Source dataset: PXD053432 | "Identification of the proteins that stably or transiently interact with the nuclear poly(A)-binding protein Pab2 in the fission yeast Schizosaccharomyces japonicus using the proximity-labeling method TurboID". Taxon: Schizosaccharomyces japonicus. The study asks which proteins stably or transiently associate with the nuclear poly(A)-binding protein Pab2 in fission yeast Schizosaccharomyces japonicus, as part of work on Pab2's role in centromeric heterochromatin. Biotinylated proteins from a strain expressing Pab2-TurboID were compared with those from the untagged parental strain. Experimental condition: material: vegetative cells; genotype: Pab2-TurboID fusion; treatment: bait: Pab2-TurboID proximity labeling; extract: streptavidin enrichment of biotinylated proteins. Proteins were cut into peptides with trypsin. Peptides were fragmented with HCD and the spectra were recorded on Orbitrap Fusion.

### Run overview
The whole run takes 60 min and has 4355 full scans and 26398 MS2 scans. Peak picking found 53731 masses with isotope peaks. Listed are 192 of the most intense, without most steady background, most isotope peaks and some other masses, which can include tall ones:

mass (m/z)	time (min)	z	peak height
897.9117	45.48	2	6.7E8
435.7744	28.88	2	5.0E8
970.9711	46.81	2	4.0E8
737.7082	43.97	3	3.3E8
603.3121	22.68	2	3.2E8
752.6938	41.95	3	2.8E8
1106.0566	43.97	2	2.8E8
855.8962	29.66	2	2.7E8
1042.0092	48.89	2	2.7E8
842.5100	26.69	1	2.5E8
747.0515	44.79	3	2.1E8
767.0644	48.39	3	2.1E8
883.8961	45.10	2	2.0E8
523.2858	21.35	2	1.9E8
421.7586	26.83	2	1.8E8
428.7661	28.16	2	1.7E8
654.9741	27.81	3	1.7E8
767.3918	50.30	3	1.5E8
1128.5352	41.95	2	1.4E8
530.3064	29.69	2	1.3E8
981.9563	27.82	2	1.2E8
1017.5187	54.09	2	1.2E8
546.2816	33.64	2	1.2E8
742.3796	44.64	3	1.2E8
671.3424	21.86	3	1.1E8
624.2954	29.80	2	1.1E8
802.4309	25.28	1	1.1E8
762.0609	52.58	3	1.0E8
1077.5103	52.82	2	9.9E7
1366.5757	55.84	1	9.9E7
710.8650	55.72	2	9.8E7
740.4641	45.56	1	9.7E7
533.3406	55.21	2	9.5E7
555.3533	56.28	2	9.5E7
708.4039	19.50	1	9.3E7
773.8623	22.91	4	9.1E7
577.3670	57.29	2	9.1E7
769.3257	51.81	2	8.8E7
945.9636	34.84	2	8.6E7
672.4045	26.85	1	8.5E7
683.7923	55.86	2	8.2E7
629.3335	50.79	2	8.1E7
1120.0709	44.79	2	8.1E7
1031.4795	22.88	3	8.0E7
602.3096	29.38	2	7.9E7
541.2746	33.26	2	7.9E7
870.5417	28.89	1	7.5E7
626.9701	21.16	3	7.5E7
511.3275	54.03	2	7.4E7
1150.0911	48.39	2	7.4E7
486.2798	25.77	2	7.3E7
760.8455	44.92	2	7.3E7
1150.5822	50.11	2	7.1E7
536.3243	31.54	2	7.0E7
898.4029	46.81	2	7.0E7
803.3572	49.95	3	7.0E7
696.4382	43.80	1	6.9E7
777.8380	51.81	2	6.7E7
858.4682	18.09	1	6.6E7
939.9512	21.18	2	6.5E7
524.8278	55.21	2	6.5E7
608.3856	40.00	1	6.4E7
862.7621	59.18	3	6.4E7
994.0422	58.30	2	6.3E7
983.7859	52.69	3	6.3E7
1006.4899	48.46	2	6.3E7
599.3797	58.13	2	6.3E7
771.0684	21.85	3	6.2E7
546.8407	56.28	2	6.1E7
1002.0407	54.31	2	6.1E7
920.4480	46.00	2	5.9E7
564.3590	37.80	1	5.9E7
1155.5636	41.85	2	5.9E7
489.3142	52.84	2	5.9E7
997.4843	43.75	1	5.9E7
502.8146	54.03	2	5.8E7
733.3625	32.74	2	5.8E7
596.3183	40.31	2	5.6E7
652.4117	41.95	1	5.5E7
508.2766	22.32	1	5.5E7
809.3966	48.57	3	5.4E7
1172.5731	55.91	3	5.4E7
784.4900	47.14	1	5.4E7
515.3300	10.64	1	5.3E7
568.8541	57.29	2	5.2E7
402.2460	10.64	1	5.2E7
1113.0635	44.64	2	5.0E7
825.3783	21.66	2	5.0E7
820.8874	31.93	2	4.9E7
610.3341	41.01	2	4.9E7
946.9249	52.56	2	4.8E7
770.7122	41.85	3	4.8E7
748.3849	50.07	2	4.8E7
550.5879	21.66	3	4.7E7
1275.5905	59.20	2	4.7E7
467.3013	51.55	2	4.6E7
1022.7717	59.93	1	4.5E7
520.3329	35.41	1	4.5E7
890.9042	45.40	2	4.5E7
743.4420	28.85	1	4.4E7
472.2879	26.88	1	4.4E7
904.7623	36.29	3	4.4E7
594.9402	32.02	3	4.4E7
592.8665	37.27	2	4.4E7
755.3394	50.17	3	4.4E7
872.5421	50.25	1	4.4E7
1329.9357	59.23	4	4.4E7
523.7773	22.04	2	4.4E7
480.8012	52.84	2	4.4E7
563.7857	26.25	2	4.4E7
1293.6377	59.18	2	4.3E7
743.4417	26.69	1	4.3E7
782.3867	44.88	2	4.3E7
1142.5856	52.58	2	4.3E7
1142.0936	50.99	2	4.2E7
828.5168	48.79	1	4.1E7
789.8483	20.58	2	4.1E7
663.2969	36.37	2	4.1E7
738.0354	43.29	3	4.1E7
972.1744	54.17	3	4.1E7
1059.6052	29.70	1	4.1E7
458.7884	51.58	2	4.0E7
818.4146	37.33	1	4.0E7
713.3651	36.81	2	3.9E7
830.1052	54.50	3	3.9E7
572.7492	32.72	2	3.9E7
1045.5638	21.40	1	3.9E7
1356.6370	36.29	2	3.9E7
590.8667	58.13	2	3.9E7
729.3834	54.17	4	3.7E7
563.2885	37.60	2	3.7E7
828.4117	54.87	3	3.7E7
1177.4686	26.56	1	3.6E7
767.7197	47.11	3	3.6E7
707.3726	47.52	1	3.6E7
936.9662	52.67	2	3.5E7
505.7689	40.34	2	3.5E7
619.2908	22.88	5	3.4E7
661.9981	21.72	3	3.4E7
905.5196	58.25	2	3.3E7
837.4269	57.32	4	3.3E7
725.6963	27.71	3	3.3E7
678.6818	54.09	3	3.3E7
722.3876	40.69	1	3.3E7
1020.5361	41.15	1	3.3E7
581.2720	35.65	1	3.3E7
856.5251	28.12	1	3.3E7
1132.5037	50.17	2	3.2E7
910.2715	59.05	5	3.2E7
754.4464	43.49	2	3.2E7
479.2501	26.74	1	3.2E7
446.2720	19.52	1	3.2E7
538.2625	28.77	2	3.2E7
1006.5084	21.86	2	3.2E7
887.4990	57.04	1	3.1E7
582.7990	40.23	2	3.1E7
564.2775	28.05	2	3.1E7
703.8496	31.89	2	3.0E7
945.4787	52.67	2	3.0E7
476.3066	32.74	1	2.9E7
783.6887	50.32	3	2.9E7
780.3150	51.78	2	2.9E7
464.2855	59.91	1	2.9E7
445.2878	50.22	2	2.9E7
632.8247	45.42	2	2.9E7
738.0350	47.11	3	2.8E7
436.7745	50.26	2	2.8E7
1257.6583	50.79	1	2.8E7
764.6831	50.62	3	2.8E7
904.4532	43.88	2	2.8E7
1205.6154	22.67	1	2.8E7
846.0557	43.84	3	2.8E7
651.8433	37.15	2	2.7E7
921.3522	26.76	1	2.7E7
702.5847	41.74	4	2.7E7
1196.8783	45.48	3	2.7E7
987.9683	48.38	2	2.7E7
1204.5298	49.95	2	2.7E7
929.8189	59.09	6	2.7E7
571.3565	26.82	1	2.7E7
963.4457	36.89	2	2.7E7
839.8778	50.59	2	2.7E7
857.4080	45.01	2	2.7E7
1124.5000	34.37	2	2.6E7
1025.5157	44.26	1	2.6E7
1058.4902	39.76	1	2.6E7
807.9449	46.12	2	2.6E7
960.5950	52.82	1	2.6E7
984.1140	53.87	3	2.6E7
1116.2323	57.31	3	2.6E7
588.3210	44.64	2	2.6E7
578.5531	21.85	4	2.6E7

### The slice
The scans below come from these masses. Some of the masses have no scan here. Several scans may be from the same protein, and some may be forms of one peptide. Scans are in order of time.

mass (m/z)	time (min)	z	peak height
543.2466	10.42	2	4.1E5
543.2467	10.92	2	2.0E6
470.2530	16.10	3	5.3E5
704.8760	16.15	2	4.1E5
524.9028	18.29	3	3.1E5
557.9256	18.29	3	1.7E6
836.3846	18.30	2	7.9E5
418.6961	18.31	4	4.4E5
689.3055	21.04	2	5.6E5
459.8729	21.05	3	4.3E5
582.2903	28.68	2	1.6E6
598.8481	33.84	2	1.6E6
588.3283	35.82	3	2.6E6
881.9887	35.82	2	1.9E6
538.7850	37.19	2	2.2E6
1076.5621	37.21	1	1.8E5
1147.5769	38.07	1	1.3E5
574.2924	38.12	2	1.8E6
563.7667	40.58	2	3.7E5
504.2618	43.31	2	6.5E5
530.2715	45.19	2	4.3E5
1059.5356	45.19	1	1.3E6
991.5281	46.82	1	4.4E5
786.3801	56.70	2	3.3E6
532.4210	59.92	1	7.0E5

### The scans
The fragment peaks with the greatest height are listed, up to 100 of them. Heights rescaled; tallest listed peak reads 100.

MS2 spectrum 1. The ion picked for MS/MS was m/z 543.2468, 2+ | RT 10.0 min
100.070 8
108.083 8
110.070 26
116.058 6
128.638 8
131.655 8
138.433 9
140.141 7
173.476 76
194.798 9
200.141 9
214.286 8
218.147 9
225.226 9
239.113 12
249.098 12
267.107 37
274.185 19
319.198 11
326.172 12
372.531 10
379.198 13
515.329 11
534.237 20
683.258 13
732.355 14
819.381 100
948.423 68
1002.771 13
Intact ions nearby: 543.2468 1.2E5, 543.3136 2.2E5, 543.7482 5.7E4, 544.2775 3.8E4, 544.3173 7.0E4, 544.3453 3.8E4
Call: HESAEEEVR, probability 0.99
Fragment matches: y7 at 819.381; y8 at 948.423; b2 at 267.107; immonium H at 110.070; parent-H2O++ at 534.237; y2 at 274.185; y6 at 732.355; b6 at 683.258; a2 at 239.113; b2-H2O at 249.098

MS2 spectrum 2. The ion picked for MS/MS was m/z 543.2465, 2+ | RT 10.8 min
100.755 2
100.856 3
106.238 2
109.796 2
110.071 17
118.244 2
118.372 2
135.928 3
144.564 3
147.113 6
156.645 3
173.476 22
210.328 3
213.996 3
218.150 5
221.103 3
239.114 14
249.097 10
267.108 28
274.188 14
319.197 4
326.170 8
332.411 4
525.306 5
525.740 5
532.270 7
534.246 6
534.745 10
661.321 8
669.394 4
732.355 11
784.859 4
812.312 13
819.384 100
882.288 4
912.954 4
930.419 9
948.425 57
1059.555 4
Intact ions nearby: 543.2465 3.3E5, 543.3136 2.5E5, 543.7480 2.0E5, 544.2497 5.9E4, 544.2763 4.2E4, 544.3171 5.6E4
Same precursor as scan 1. Recurring here: scan 1's b2, y2, y6, y7 and y8.
Call: HESAEEEVR, probability 0.99
Fragment matches: y7 at 819.384; y8 at 948.425; b2 at 267.108; immonium H at 110.071; y2 at 274.188; a2 at 239.114; b7 at 812.312; y6 at 732.355; b2-H2O at 249.097; y8-H2O at 930.419; y5 at 661.321; y4 at 532.270; parent-H2O++ at 534.246

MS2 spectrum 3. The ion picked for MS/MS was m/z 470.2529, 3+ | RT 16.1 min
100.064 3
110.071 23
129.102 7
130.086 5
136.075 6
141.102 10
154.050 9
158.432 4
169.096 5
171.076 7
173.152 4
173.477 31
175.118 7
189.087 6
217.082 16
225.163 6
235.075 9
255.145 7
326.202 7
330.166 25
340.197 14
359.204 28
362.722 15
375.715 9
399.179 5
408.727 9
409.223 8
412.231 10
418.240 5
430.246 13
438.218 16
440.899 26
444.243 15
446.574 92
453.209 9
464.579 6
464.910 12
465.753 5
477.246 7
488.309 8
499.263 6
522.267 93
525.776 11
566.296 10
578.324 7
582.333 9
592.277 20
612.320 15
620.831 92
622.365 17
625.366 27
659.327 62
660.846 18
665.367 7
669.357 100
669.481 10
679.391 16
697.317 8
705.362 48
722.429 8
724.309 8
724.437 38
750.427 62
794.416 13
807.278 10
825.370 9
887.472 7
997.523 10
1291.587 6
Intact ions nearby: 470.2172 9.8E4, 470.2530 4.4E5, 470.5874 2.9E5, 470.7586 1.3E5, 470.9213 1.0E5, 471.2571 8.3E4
Call: APSRPIQHYSPR, probability 0.99
Fragment matches: y11++ at 669.357; y4 at 522.267; y11+++ at 446.574; y10++ at 620.831; y5 at 659.327; b7 at 750.427; y3 at 359.204; y5++ at 330.166; immonium H at 110.071; y11-NH3++ at 660.846; b6 at 622.365; PSRPIQ internal at 679.391; b8++ at 444.243; y10-NH3++ at 612.320; b9++ at 525.776; y8 at 997.523; b4 at 412.231; a2 at 141.102; b7++ at 375.715; a7 at 722.429; b8 at 887.472; b5++ at 255.145; y1 at 175.118; y8++ at 499.263; parent-NH3+++ at 464.579; immonium Y at 136.075; b2 at 169.096

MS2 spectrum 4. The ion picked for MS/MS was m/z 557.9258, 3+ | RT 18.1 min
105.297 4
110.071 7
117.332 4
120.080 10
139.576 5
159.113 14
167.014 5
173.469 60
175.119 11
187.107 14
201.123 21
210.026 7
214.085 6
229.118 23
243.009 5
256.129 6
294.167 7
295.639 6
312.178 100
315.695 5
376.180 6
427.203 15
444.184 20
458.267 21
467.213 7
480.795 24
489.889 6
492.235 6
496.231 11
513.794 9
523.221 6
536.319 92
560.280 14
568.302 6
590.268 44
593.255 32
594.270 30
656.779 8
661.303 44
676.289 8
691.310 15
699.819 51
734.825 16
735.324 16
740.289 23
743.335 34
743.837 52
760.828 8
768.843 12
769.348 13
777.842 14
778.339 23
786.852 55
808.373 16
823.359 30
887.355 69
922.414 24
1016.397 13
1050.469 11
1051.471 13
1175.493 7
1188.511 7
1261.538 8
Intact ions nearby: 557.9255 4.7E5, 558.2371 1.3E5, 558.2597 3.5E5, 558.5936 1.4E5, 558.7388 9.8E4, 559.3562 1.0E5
Call: VSSPNHQNFAYDHR, probability 0.99
Fragment matches: y2 at 312.178; y13++ at 786.852; y12++ isotope at 743.837; y11++ at 699.819; y5 at 661.303; y4 at 590.268; y12++ at 743.335; y9++ at 594.270; y7 at 922.414; y13-NH3++ at 778.339; y6 at 808.373; y12-NH3++ isotope at 735.324; y12-NH3++ at 734.825; y3 at 427.203; y11-NH3++ at 691.310; y13-H2O++ at 777.842; b2 at 187.107; a2 at 159.113; y8 isotope at 1051.471; y8 at 1050.469; y1 at 175.119; immonium F at 120.080; y2-H2O at 294.167; immonium H at 110.071; b3-H2O at 256.129; y4++ at 295.639

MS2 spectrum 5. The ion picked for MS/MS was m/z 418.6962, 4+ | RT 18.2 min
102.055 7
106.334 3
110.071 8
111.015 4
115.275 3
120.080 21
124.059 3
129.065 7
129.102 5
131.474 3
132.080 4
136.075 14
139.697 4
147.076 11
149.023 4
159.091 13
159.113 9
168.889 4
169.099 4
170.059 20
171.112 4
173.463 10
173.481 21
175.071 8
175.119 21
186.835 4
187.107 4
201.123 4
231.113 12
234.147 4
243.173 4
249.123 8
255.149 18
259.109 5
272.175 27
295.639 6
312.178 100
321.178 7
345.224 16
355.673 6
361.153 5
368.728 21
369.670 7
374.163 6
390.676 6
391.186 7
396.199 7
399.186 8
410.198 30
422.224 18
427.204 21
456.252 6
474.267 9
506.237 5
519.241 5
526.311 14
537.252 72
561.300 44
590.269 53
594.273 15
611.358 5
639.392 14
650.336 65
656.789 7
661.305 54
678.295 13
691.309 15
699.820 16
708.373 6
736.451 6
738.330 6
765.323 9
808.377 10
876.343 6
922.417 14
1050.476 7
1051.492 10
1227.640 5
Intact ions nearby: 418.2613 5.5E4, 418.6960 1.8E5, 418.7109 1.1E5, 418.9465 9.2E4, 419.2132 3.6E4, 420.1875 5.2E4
The same neutral mass as scan 4, in a different charge state and at about the same time. Recurring here: scan 4's y4, y4++, y5, y6, y7, y8, y9++ and y11++.
Call: VSSPNHQNFAYDHR, probability 0.99
Fragment matches: y2 at 312.178; y5 at 661.305; y4 at 590.269; y1 at 175.119; immonium F at 120.080; y3 at 427.204; y11++ at 699.820; y11-NH3++ at 691.309; y9++ at 594.273; y7 at 922.417; immonium Y at 136.075; y6 at 808.377; a2 at 159.113; immonium H at 110.071; y8 at 1050.476; PNHQNF internal at 738.330; y4++ at 295.639; b9++ at 506.237; b2 at 187.107; b2-H2O at 169.099
Probable second peptide in the scan: WIDTSSK, charge 2, m/z 418.71; its peaks: y3 at 321.178; y4 at 422.224; y5 at 537.252; y6 at 650.336

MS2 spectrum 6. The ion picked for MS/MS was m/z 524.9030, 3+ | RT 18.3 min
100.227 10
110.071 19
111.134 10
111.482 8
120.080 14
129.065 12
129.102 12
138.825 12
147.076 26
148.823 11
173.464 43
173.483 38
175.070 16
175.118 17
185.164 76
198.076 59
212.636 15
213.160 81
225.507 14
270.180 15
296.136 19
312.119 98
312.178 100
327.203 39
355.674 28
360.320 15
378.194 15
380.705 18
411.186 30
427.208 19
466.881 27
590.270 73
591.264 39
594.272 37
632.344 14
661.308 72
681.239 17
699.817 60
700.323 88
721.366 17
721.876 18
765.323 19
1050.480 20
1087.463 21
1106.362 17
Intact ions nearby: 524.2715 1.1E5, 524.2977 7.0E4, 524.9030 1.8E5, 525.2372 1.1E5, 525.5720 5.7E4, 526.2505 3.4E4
Compared with scan 4, the neutral mass is about 99.07 Da lighter. The two peak together, so the shorter may have broken off the longer in the ion source. The peaks in common include that scan's y1, y2, y3, y4, y5, y8, y9++ and y11++.
Call: SSPNHQNFAYDHR, probability 0.99
Fragment matches: y2 at 312.178; y11++ isotope at 700.323; y4 at 590.270; y5 at 661.308; y11++ at 699.817; PNHQN internal at 591.264; y9++ at 594.272; y11+++ at 466.881; a2 at 147.076; y8 at 1050.480; immonium H at 110.071; y3 at 427.208; b7 at 765.323; y1 at 175.118; b2 at 175.070; immonium F at 120.080

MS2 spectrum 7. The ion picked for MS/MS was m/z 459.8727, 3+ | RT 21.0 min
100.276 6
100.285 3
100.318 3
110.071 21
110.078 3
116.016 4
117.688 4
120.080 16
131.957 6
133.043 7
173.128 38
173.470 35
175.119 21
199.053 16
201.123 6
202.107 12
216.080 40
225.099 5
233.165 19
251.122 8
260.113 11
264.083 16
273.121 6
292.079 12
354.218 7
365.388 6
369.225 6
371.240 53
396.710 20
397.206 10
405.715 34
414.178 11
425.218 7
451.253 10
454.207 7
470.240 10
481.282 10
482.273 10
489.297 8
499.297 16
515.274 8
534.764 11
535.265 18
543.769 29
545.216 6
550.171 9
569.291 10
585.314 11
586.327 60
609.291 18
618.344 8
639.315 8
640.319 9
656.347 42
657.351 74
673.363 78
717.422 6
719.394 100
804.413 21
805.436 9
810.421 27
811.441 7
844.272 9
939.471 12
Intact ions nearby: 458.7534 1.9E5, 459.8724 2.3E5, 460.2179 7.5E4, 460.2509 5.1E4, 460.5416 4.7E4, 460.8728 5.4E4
Call: C[Carbamidomethyl]MFEHSSQPVR, probability 0.99
Fragment matches: y6 at 673.363; y5 at 586.327; y3 at 371.240; y7++ at 405.715; y9++ at 543.769; y7 at 810.421; y1 at 175.119; immonium H at 110.071; y7-H2O++ at 396.710; y10++ at 609.291; immonium F at 120.080; a2 at 264.083; y4 at 499.297; y8 at 939.471; b2 at 292.079; y9-H2O++ at 534.764; FEH internal at 414.178; y8++ at 470.240; y4-NH3 at 482.273; a1 at 133.043; MFEH internal at 545.216; HS internal at 225.099

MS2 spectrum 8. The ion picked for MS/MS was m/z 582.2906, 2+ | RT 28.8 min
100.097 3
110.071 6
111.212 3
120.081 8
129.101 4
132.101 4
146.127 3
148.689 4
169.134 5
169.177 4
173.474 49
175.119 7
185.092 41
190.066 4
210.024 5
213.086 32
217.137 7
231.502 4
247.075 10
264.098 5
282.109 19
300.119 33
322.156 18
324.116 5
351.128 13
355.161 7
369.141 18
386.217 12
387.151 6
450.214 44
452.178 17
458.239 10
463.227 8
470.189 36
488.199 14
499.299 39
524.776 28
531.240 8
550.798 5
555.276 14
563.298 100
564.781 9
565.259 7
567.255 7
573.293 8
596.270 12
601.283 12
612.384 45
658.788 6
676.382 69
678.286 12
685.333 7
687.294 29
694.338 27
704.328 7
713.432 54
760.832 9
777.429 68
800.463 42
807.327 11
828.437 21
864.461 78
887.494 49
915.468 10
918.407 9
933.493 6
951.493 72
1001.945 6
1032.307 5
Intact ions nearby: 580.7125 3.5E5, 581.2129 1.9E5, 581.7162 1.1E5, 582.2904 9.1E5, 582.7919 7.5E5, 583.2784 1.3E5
Call: DPSSTILQM[Oxidation]R, probability 0.99
Fragment matches: y4 at 563.298; y7 at 864.461; y8 at 951.493; y5 at 676.382; y6 at 777.429; y6-CH4SO at 713.432; y8-CH4SO at 887.494; y5-CH4SO at 612.384; y3 at 450.214; y7-CH4SO at 800.463; a2 at 185.092; y4-CH4SO at 499.299; b5-H2O at 470.189; b3 at 300.119; b2 at 213.086; y9++ at 524.776; b3-H2O at 282.109; y2 at 322.156; b4-H2O at 369.141; b5 at 488.199; b6 at 601.283; y3-CH4SO at 386.217; y1 at 175.119; b4 at 387.151

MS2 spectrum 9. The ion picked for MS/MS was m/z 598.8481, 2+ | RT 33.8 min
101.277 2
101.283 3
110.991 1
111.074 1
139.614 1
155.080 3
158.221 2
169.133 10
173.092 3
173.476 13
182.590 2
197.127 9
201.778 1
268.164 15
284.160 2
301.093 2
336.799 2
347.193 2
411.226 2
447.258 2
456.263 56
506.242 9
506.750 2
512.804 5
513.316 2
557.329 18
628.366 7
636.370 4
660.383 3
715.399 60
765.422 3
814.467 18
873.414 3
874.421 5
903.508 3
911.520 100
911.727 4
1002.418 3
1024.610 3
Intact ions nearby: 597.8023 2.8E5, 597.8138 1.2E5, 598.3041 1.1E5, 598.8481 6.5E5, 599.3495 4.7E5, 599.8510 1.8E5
Call: ATIPVSAPLAEK, probability 0.99
Fragment matches: y9 at 911.520; y7 at 715.399; y9++ at 456.263; y8 at 814.467; y5 at 557.329; b3-H2O at 268.164; PV-CO internal at 169.133; PV internal at 197.127; y6 at 628.366; y10++ at 512.804; b2 at 173.092; y10 at 1024.610; b2-H2O at 155.080; y9-H2O++ at 447.258; PLAE internal at 411.226; PVS internal at 284.160; y3 at 347.193

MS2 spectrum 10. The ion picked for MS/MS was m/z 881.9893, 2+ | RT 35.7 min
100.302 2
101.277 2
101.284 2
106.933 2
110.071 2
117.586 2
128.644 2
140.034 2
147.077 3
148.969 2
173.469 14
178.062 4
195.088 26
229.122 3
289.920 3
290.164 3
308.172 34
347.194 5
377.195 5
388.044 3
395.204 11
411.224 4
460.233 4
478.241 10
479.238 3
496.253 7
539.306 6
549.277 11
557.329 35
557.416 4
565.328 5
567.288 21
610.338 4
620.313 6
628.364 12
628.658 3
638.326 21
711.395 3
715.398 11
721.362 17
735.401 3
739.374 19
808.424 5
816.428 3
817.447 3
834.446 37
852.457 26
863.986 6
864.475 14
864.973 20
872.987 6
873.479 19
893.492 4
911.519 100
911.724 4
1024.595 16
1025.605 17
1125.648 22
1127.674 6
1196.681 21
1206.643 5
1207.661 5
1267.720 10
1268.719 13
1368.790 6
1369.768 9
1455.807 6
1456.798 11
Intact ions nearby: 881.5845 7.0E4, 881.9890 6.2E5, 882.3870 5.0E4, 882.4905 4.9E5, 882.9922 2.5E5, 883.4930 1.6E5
Against scan 9, this peptide measures about 566.28 Da heavier. Shared peaks include that scan's y3, y5, y6, y7, y9 and y10. Shifted by that mass: scan 9's b2 to 739.374 (b8 here).
Call: GHLSTAATIPVSAPLAEK, probability 0.99
Fragment matches: y9 at 911.519; b9-H2O at 834.446; y5 at 557.329; b3 at 308.172; b9 at 852.457; b2 at 195.088; y11 at 1125.648; b7 at 638.326; y12 at 1196.681; b6 at 567.288; b8 at 739.374; parent-NH3++ at 873.479; b8-H2O at 721.362; y10 isotope at 1025.605; y10 at 1024.595; y13 isotope at 1268.719; y6 at 628.364; y7 at 715.398; b6-H2O at 549.277; b4 at 395.204; b5-H2O at 478.241; y13 at 1267.720; b5 at 496.253; parent-H2O++ at 872.987; b7-H2O at 620.313; y15 at 1455.807; b4-H2O at 377.195; y3 at 347.194; b13 at 1206.643; PLAE internal at 411.224; b3-H2O at 290.164; b16-H2O++ at 735.401; immonium H at 110.071

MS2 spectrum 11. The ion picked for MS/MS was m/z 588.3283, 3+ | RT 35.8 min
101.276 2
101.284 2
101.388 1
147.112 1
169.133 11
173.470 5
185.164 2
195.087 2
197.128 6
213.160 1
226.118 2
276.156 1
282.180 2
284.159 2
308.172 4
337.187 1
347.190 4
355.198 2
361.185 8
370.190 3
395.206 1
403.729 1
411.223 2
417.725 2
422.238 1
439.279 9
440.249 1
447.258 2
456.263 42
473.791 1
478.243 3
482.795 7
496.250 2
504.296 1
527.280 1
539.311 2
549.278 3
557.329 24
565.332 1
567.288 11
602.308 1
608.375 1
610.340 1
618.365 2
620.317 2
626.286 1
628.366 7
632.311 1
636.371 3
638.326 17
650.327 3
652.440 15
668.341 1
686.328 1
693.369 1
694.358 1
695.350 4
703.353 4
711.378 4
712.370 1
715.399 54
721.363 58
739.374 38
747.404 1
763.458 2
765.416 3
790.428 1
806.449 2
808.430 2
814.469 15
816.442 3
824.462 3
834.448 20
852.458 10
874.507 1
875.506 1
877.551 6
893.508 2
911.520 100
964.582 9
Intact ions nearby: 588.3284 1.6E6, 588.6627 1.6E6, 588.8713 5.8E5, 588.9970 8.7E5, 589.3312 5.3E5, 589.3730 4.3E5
Same neutral mass as scan 10, in a different charge state and at about the same time. Recurring here: that scan's b7, b8, b9, y3, y5, y6, y7 and y9.
Call: GHLSTAATIPVSAPLAEK, probability 0.99
Fragment matches: y9 at 911.520; b8-H2O at 721.363; y7 at 715.399; y9++ at 456.263; b8 at 739.374; y5 at 557.329; b9-H2O at 834.448; b7 at 638.326; y8 at 814.469; b6 at 567.288; PV-CO internal at 169.133; b9 at 852.458; b8-H2O++ at 361.185; y6 at 628.366; PV internal at 197.128; y3 at 347.190; a8 at 711.378; b3 at 308.172; b6-H2O at 549.278; b8++ at 370.190; b5-H2O at 478.243; a9 at 824.462; PVS internal at 284.159; b7-H2O at 620.317; PLAE internal at 411.223; y9-H2O++ at 447.258; y9-H2O at 893.508; b5 at 496.250; b9-H2O++ at 417.725; b2 at 195.087; PVSA internal at 355.198; APL internal at 282.180; b4 at 395.206; y2 at 276.156; y1 at 147.112; PVSAPL internal at 565.332; y10-NH3++ at 504.296

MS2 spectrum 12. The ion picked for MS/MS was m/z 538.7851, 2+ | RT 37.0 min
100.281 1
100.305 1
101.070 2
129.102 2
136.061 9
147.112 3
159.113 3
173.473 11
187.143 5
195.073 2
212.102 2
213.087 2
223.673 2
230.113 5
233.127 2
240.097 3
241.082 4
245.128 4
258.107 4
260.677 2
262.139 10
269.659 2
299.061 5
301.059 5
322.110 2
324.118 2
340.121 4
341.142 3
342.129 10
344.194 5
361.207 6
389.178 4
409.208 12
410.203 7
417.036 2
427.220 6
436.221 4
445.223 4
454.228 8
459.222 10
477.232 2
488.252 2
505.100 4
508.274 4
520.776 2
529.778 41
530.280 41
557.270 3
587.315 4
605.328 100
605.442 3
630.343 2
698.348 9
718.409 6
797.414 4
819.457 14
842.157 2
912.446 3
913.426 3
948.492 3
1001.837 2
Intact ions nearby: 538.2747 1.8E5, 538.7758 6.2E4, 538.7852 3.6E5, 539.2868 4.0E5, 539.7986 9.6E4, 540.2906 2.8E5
Call: QETIPFVDK, probability 0.99
Fragment matches: y5 at 605.328; parent-H2O++ isotope at 530.280; parent-H2O++ at 529.778; y7 at 819.457; y2 at 262.139; b3-NH3 at 342.129; PFVD internal at 459.222; b6-H2O at 698.348; b4-H2O at 454.228; y6 at 718.409; y3 at 361.207; PFV internal at 344.194; a2 at 230.113; y4 at 508.274; y5-H2O at 587.315; PF internal at 245.128; b2-NH3 at 241.082; b7-H2O at 797.414; b2 at 258.107; b3-H2O at 341.142; b8-H2O at 912.446; y8 at 948.492; y1 at 147.112; b2-H2O at 240.097; b8-NH3 at 913.426; y1-H2O at 129.102; a1 at 101.070

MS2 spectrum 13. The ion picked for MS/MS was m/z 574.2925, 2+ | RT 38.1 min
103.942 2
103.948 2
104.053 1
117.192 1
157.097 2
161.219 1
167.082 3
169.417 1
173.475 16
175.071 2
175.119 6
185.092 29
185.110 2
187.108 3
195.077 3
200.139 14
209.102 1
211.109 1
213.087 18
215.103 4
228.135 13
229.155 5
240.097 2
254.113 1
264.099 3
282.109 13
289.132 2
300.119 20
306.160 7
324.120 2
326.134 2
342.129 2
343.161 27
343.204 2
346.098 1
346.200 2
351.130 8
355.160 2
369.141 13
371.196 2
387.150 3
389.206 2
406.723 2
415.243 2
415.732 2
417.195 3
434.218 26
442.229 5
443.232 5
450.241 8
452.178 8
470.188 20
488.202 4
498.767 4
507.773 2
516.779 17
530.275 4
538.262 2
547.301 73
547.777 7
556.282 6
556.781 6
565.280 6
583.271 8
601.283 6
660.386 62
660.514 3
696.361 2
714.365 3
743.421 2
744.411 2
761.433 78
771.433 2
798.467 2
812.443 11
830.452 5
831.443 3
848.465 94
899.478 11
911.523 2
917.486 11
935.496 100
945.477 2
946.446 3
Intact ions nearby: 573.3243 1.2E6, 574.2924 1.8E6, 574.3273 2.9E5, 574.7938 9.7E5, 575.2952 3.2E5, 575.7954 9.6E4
Relative to scan 8, this peptide measures about 16.00 Da lighter. Shared peaks include scan 8's b2, b3, b4, b5, b6 and y1. Shifted by that mass: that scan's y2 to 306.160, y3 to 434.218, y4 to 547.301, y5 to 660.386, y6 to 761.433.
Call: DPSSTILQMR, probability 0.99
Fragment matches: y8 at 935.496; y7 at 848.465; y6 at 761.433; y4 at 547.301; y5 at 660.386; a2 at 185.092; y3 at 434.218; b5-H2O at 470.188; b3 at 300.119; b2 at 213.087; y9++ at 516.779; b3-H2O at 282.109; b4-H2O at 369.141; y8-H2O at 917.486; b6-H2O at 583.271; y2 at 306.160; y1 at 175.119; b6 at 601.283; y7-H2O at 830.452; b5 at 488.202; y4-NH3 at 530.275; y3-NH3 at 417.195; b4 at 387.150; b7 at 714.365; y7-NH3 at 831.443; b2-H2O at 195.077; y6-H2O at 743.421; y7-H2O++ at 415.732; y6-NH3 at 744.411; y9-H2O++ at 507.773; SS internal at 175.071; y2-NH3 at 289.132; b7-H2O at 696.361; immonium M at 104.053

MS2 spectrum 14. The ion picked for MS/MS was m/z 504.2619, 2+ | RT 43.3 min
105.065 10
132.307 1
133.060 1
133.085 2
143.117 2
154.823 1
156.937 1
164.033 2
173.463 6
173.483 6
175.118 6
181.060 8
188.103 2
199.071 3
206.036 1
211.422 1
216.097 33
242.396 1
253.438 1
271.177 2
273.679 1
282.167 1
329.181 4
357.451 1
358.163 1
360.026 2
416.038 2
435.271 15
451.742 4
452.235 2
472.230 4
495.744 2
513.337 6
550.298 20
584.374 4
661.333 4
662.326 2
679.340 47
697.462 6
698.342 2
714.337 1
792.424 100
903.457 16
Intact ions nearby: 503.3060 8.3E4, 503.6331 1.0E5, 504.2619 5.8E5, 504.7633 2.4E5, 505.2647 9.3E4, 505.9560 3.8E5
Call: SQLEDFLR, probability 0.99
Fragment matches: y6 at 792.424; y5 at 679.340; b2 at 216.097; y4 at 550.298; y7-NH3 at 903.457; y3 at 435.271; y1 at 175.118; b3 at 329.181; y5-H2O at 661.333; y7-H2O++ at 451.742; b2-NH3 at 199.071; y7-NH3++ at 452.235; parent-NH3++ at 495.744; y2-NH3 at 271.177; a2 at 188.103; LED internal at 358.163

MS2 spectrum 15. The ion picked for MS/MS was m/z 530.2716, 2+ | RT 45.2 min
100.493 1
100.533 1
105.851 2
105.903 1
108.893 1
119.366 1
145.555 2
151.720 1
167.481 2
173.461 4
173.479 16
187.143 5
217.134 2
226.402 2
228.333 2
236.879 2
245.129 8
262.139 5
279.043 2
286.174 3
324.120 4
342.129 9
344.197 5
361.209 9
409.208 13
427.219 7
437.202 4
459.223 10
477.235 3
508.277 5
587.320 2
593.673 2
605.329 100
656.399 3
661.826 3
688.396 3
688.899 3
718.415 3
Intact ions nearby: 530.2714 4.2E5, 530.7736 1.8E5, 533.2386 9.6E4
Against scan 12, this peptide measures about 17.03 Da lighter. The peaks in common include that scan's y2, y3, y4, y5 and y6.
Call: [Gln->pyro-Glu]-QETIPFVDK, probability 0.99
Fragment matches: y5 at 605.329; PFVD internal at 459.223; b3 at 342.129; y3 at 361.209; PF internal at 245.129; y2 at 262.139; PFV internal at 344.197; y4 at 508.277; b4-H2O at 437.202; b3-H2O at 324.120; y6 at 718.415; y5-H2O at 587.320; PF-CO internal at 217.134

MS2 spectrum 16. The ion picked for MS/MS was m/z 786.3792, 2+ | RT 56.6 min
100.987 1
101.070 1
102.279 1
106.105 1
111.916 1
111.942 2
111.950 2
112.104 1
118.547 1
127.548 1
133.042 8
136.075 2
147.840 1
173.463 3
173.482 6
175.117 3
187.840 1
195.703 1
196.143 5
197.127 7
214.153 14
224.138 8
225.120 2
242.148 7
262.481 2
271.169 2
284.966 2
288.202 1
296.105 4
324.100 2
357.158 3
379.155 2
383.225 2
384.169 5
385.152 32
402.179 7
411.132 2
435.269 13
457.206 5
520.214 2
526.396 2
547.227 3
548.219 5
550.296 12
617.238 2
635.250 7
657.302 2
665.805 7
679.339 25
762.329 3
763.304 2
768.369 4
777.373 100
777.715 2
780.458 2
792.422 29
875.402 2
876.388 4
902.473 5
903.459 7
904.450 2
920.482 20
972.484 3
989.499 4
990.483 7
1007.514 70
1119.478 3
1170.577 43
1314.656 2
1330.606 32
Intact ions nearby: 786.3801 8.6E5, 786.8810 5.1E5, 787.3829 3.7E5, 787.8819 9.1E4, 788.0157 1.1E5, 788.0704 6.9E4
Against scan 14, this peptide measures about 564.23 Da heavier. The peaks in common include that scan's y1, y3, y4, y5 and y6.
Call: QLC[Carbamidomethyl]YSQLEDFLR, probability 0.99
Fragment matches: parent-H2O++ at 777.373; y8 at 1007.514; y9 at 1170.577; y10 at 1330.606; b3-NH3 at 385.152; y6 at 792.422; y5 at 679.339; y7 at 920.482; a2 at 214.153; y3 at 435.269; y4 at 550.296; immonium C(cam) at 133.042; b2-H2O at 224.138; y7-NH3 at 903.459; b5-NH3 at 635.250; b3 at 402.179; y8-NH3 at 990.483; y10++ at 665.805; b2 at 242.148; y7-H2O at 902.473; b4-NH3 at 548.219; b3-H2O at 384.169; b7-NH3 at 876.388; C[Carbamidomethyl]Y-CO internal at 296.105; y8-H2O at 989.499; y1 at 175.117; b9-H2O at 1119.478; b4-H2O at 547.227; b6-NH3 at 763.304; C[Carbamidomethyl]Y internal at 324.100; immonium Y at 136.075; C[Carbamidomethyl]YS internal at 411.132; b7-H2O at 875.402; b2-NH3 at 225.120; y2 at 288.202; a1 at 101.070

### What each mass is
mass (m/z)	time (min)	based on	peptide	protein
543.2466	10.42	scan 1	HESAEEEVR	rmn1
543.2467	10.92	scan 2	HESAEEEVR	rmn1
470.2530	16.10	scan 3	APSRPIQHYSPR	rmn1
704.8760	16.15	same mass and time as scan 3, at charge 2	APSRPIQHYSPR	rmn1
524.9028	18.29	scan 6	SSPNHQNFAYDHR	rmn1
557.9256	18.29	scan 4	VSSPNHQNFAYDHR	rmn1
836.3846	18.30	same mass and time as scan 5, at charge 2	VSSPNHQNFAYDHR	rmn1
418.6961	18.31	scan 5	VSSPNHQNFAYDHR	rmn1
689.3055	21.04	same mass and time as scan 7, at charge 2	C[Carbamidomethyl]MFEHSSQPVR	rmn1
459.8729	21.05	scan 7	C[Carbamidomethyl]MFEHSSQPVR	rmn1
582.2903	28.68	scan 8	DPSSTILQM[Oxidation]R	rmn1
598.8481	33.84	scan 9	ATIPVSAPLAEK	rmn1
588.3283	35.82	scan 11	GHLSTAATIPVSAPLAEK	rmn1
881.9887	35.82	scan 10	GHLSTAATIPVSAPLAEK	rmn1
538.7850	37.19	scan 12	QETIPFVDK	rmn1
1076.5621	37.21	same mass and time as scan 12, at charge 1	QETIPFVDK	rmn1
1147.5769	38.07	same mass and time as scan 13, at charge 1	DPSSTILQMR	rmn1
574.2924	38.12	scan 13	DPSSTILQMR	rmn1
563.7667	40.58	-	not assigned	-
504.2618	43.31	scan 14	SQLEDFLR	rmn1
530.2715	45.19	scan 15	[Gln->pyro-Glu]-QETIPFVDK	rmn1
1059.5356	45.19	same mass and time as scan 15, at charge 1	[Gln->pyro-Glu]-QETIPFVDK	rmn1
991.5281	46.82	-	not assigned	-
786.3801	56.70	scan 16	QLC[Carbamidomethyl]YSQLEDFLR	rmn1
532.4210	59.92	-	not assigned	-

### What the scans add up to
- Scans 1, 2, 3, 4, 5, 6, 7, 8, 9, 10, 11, 12, 13, 14, 15 and 16: 11 peptides of RNA-binding protein (rmn1, B6K5G4). These scans cover residues 6-35, 55-72, 195-231 and 239-248 of its 589 residues.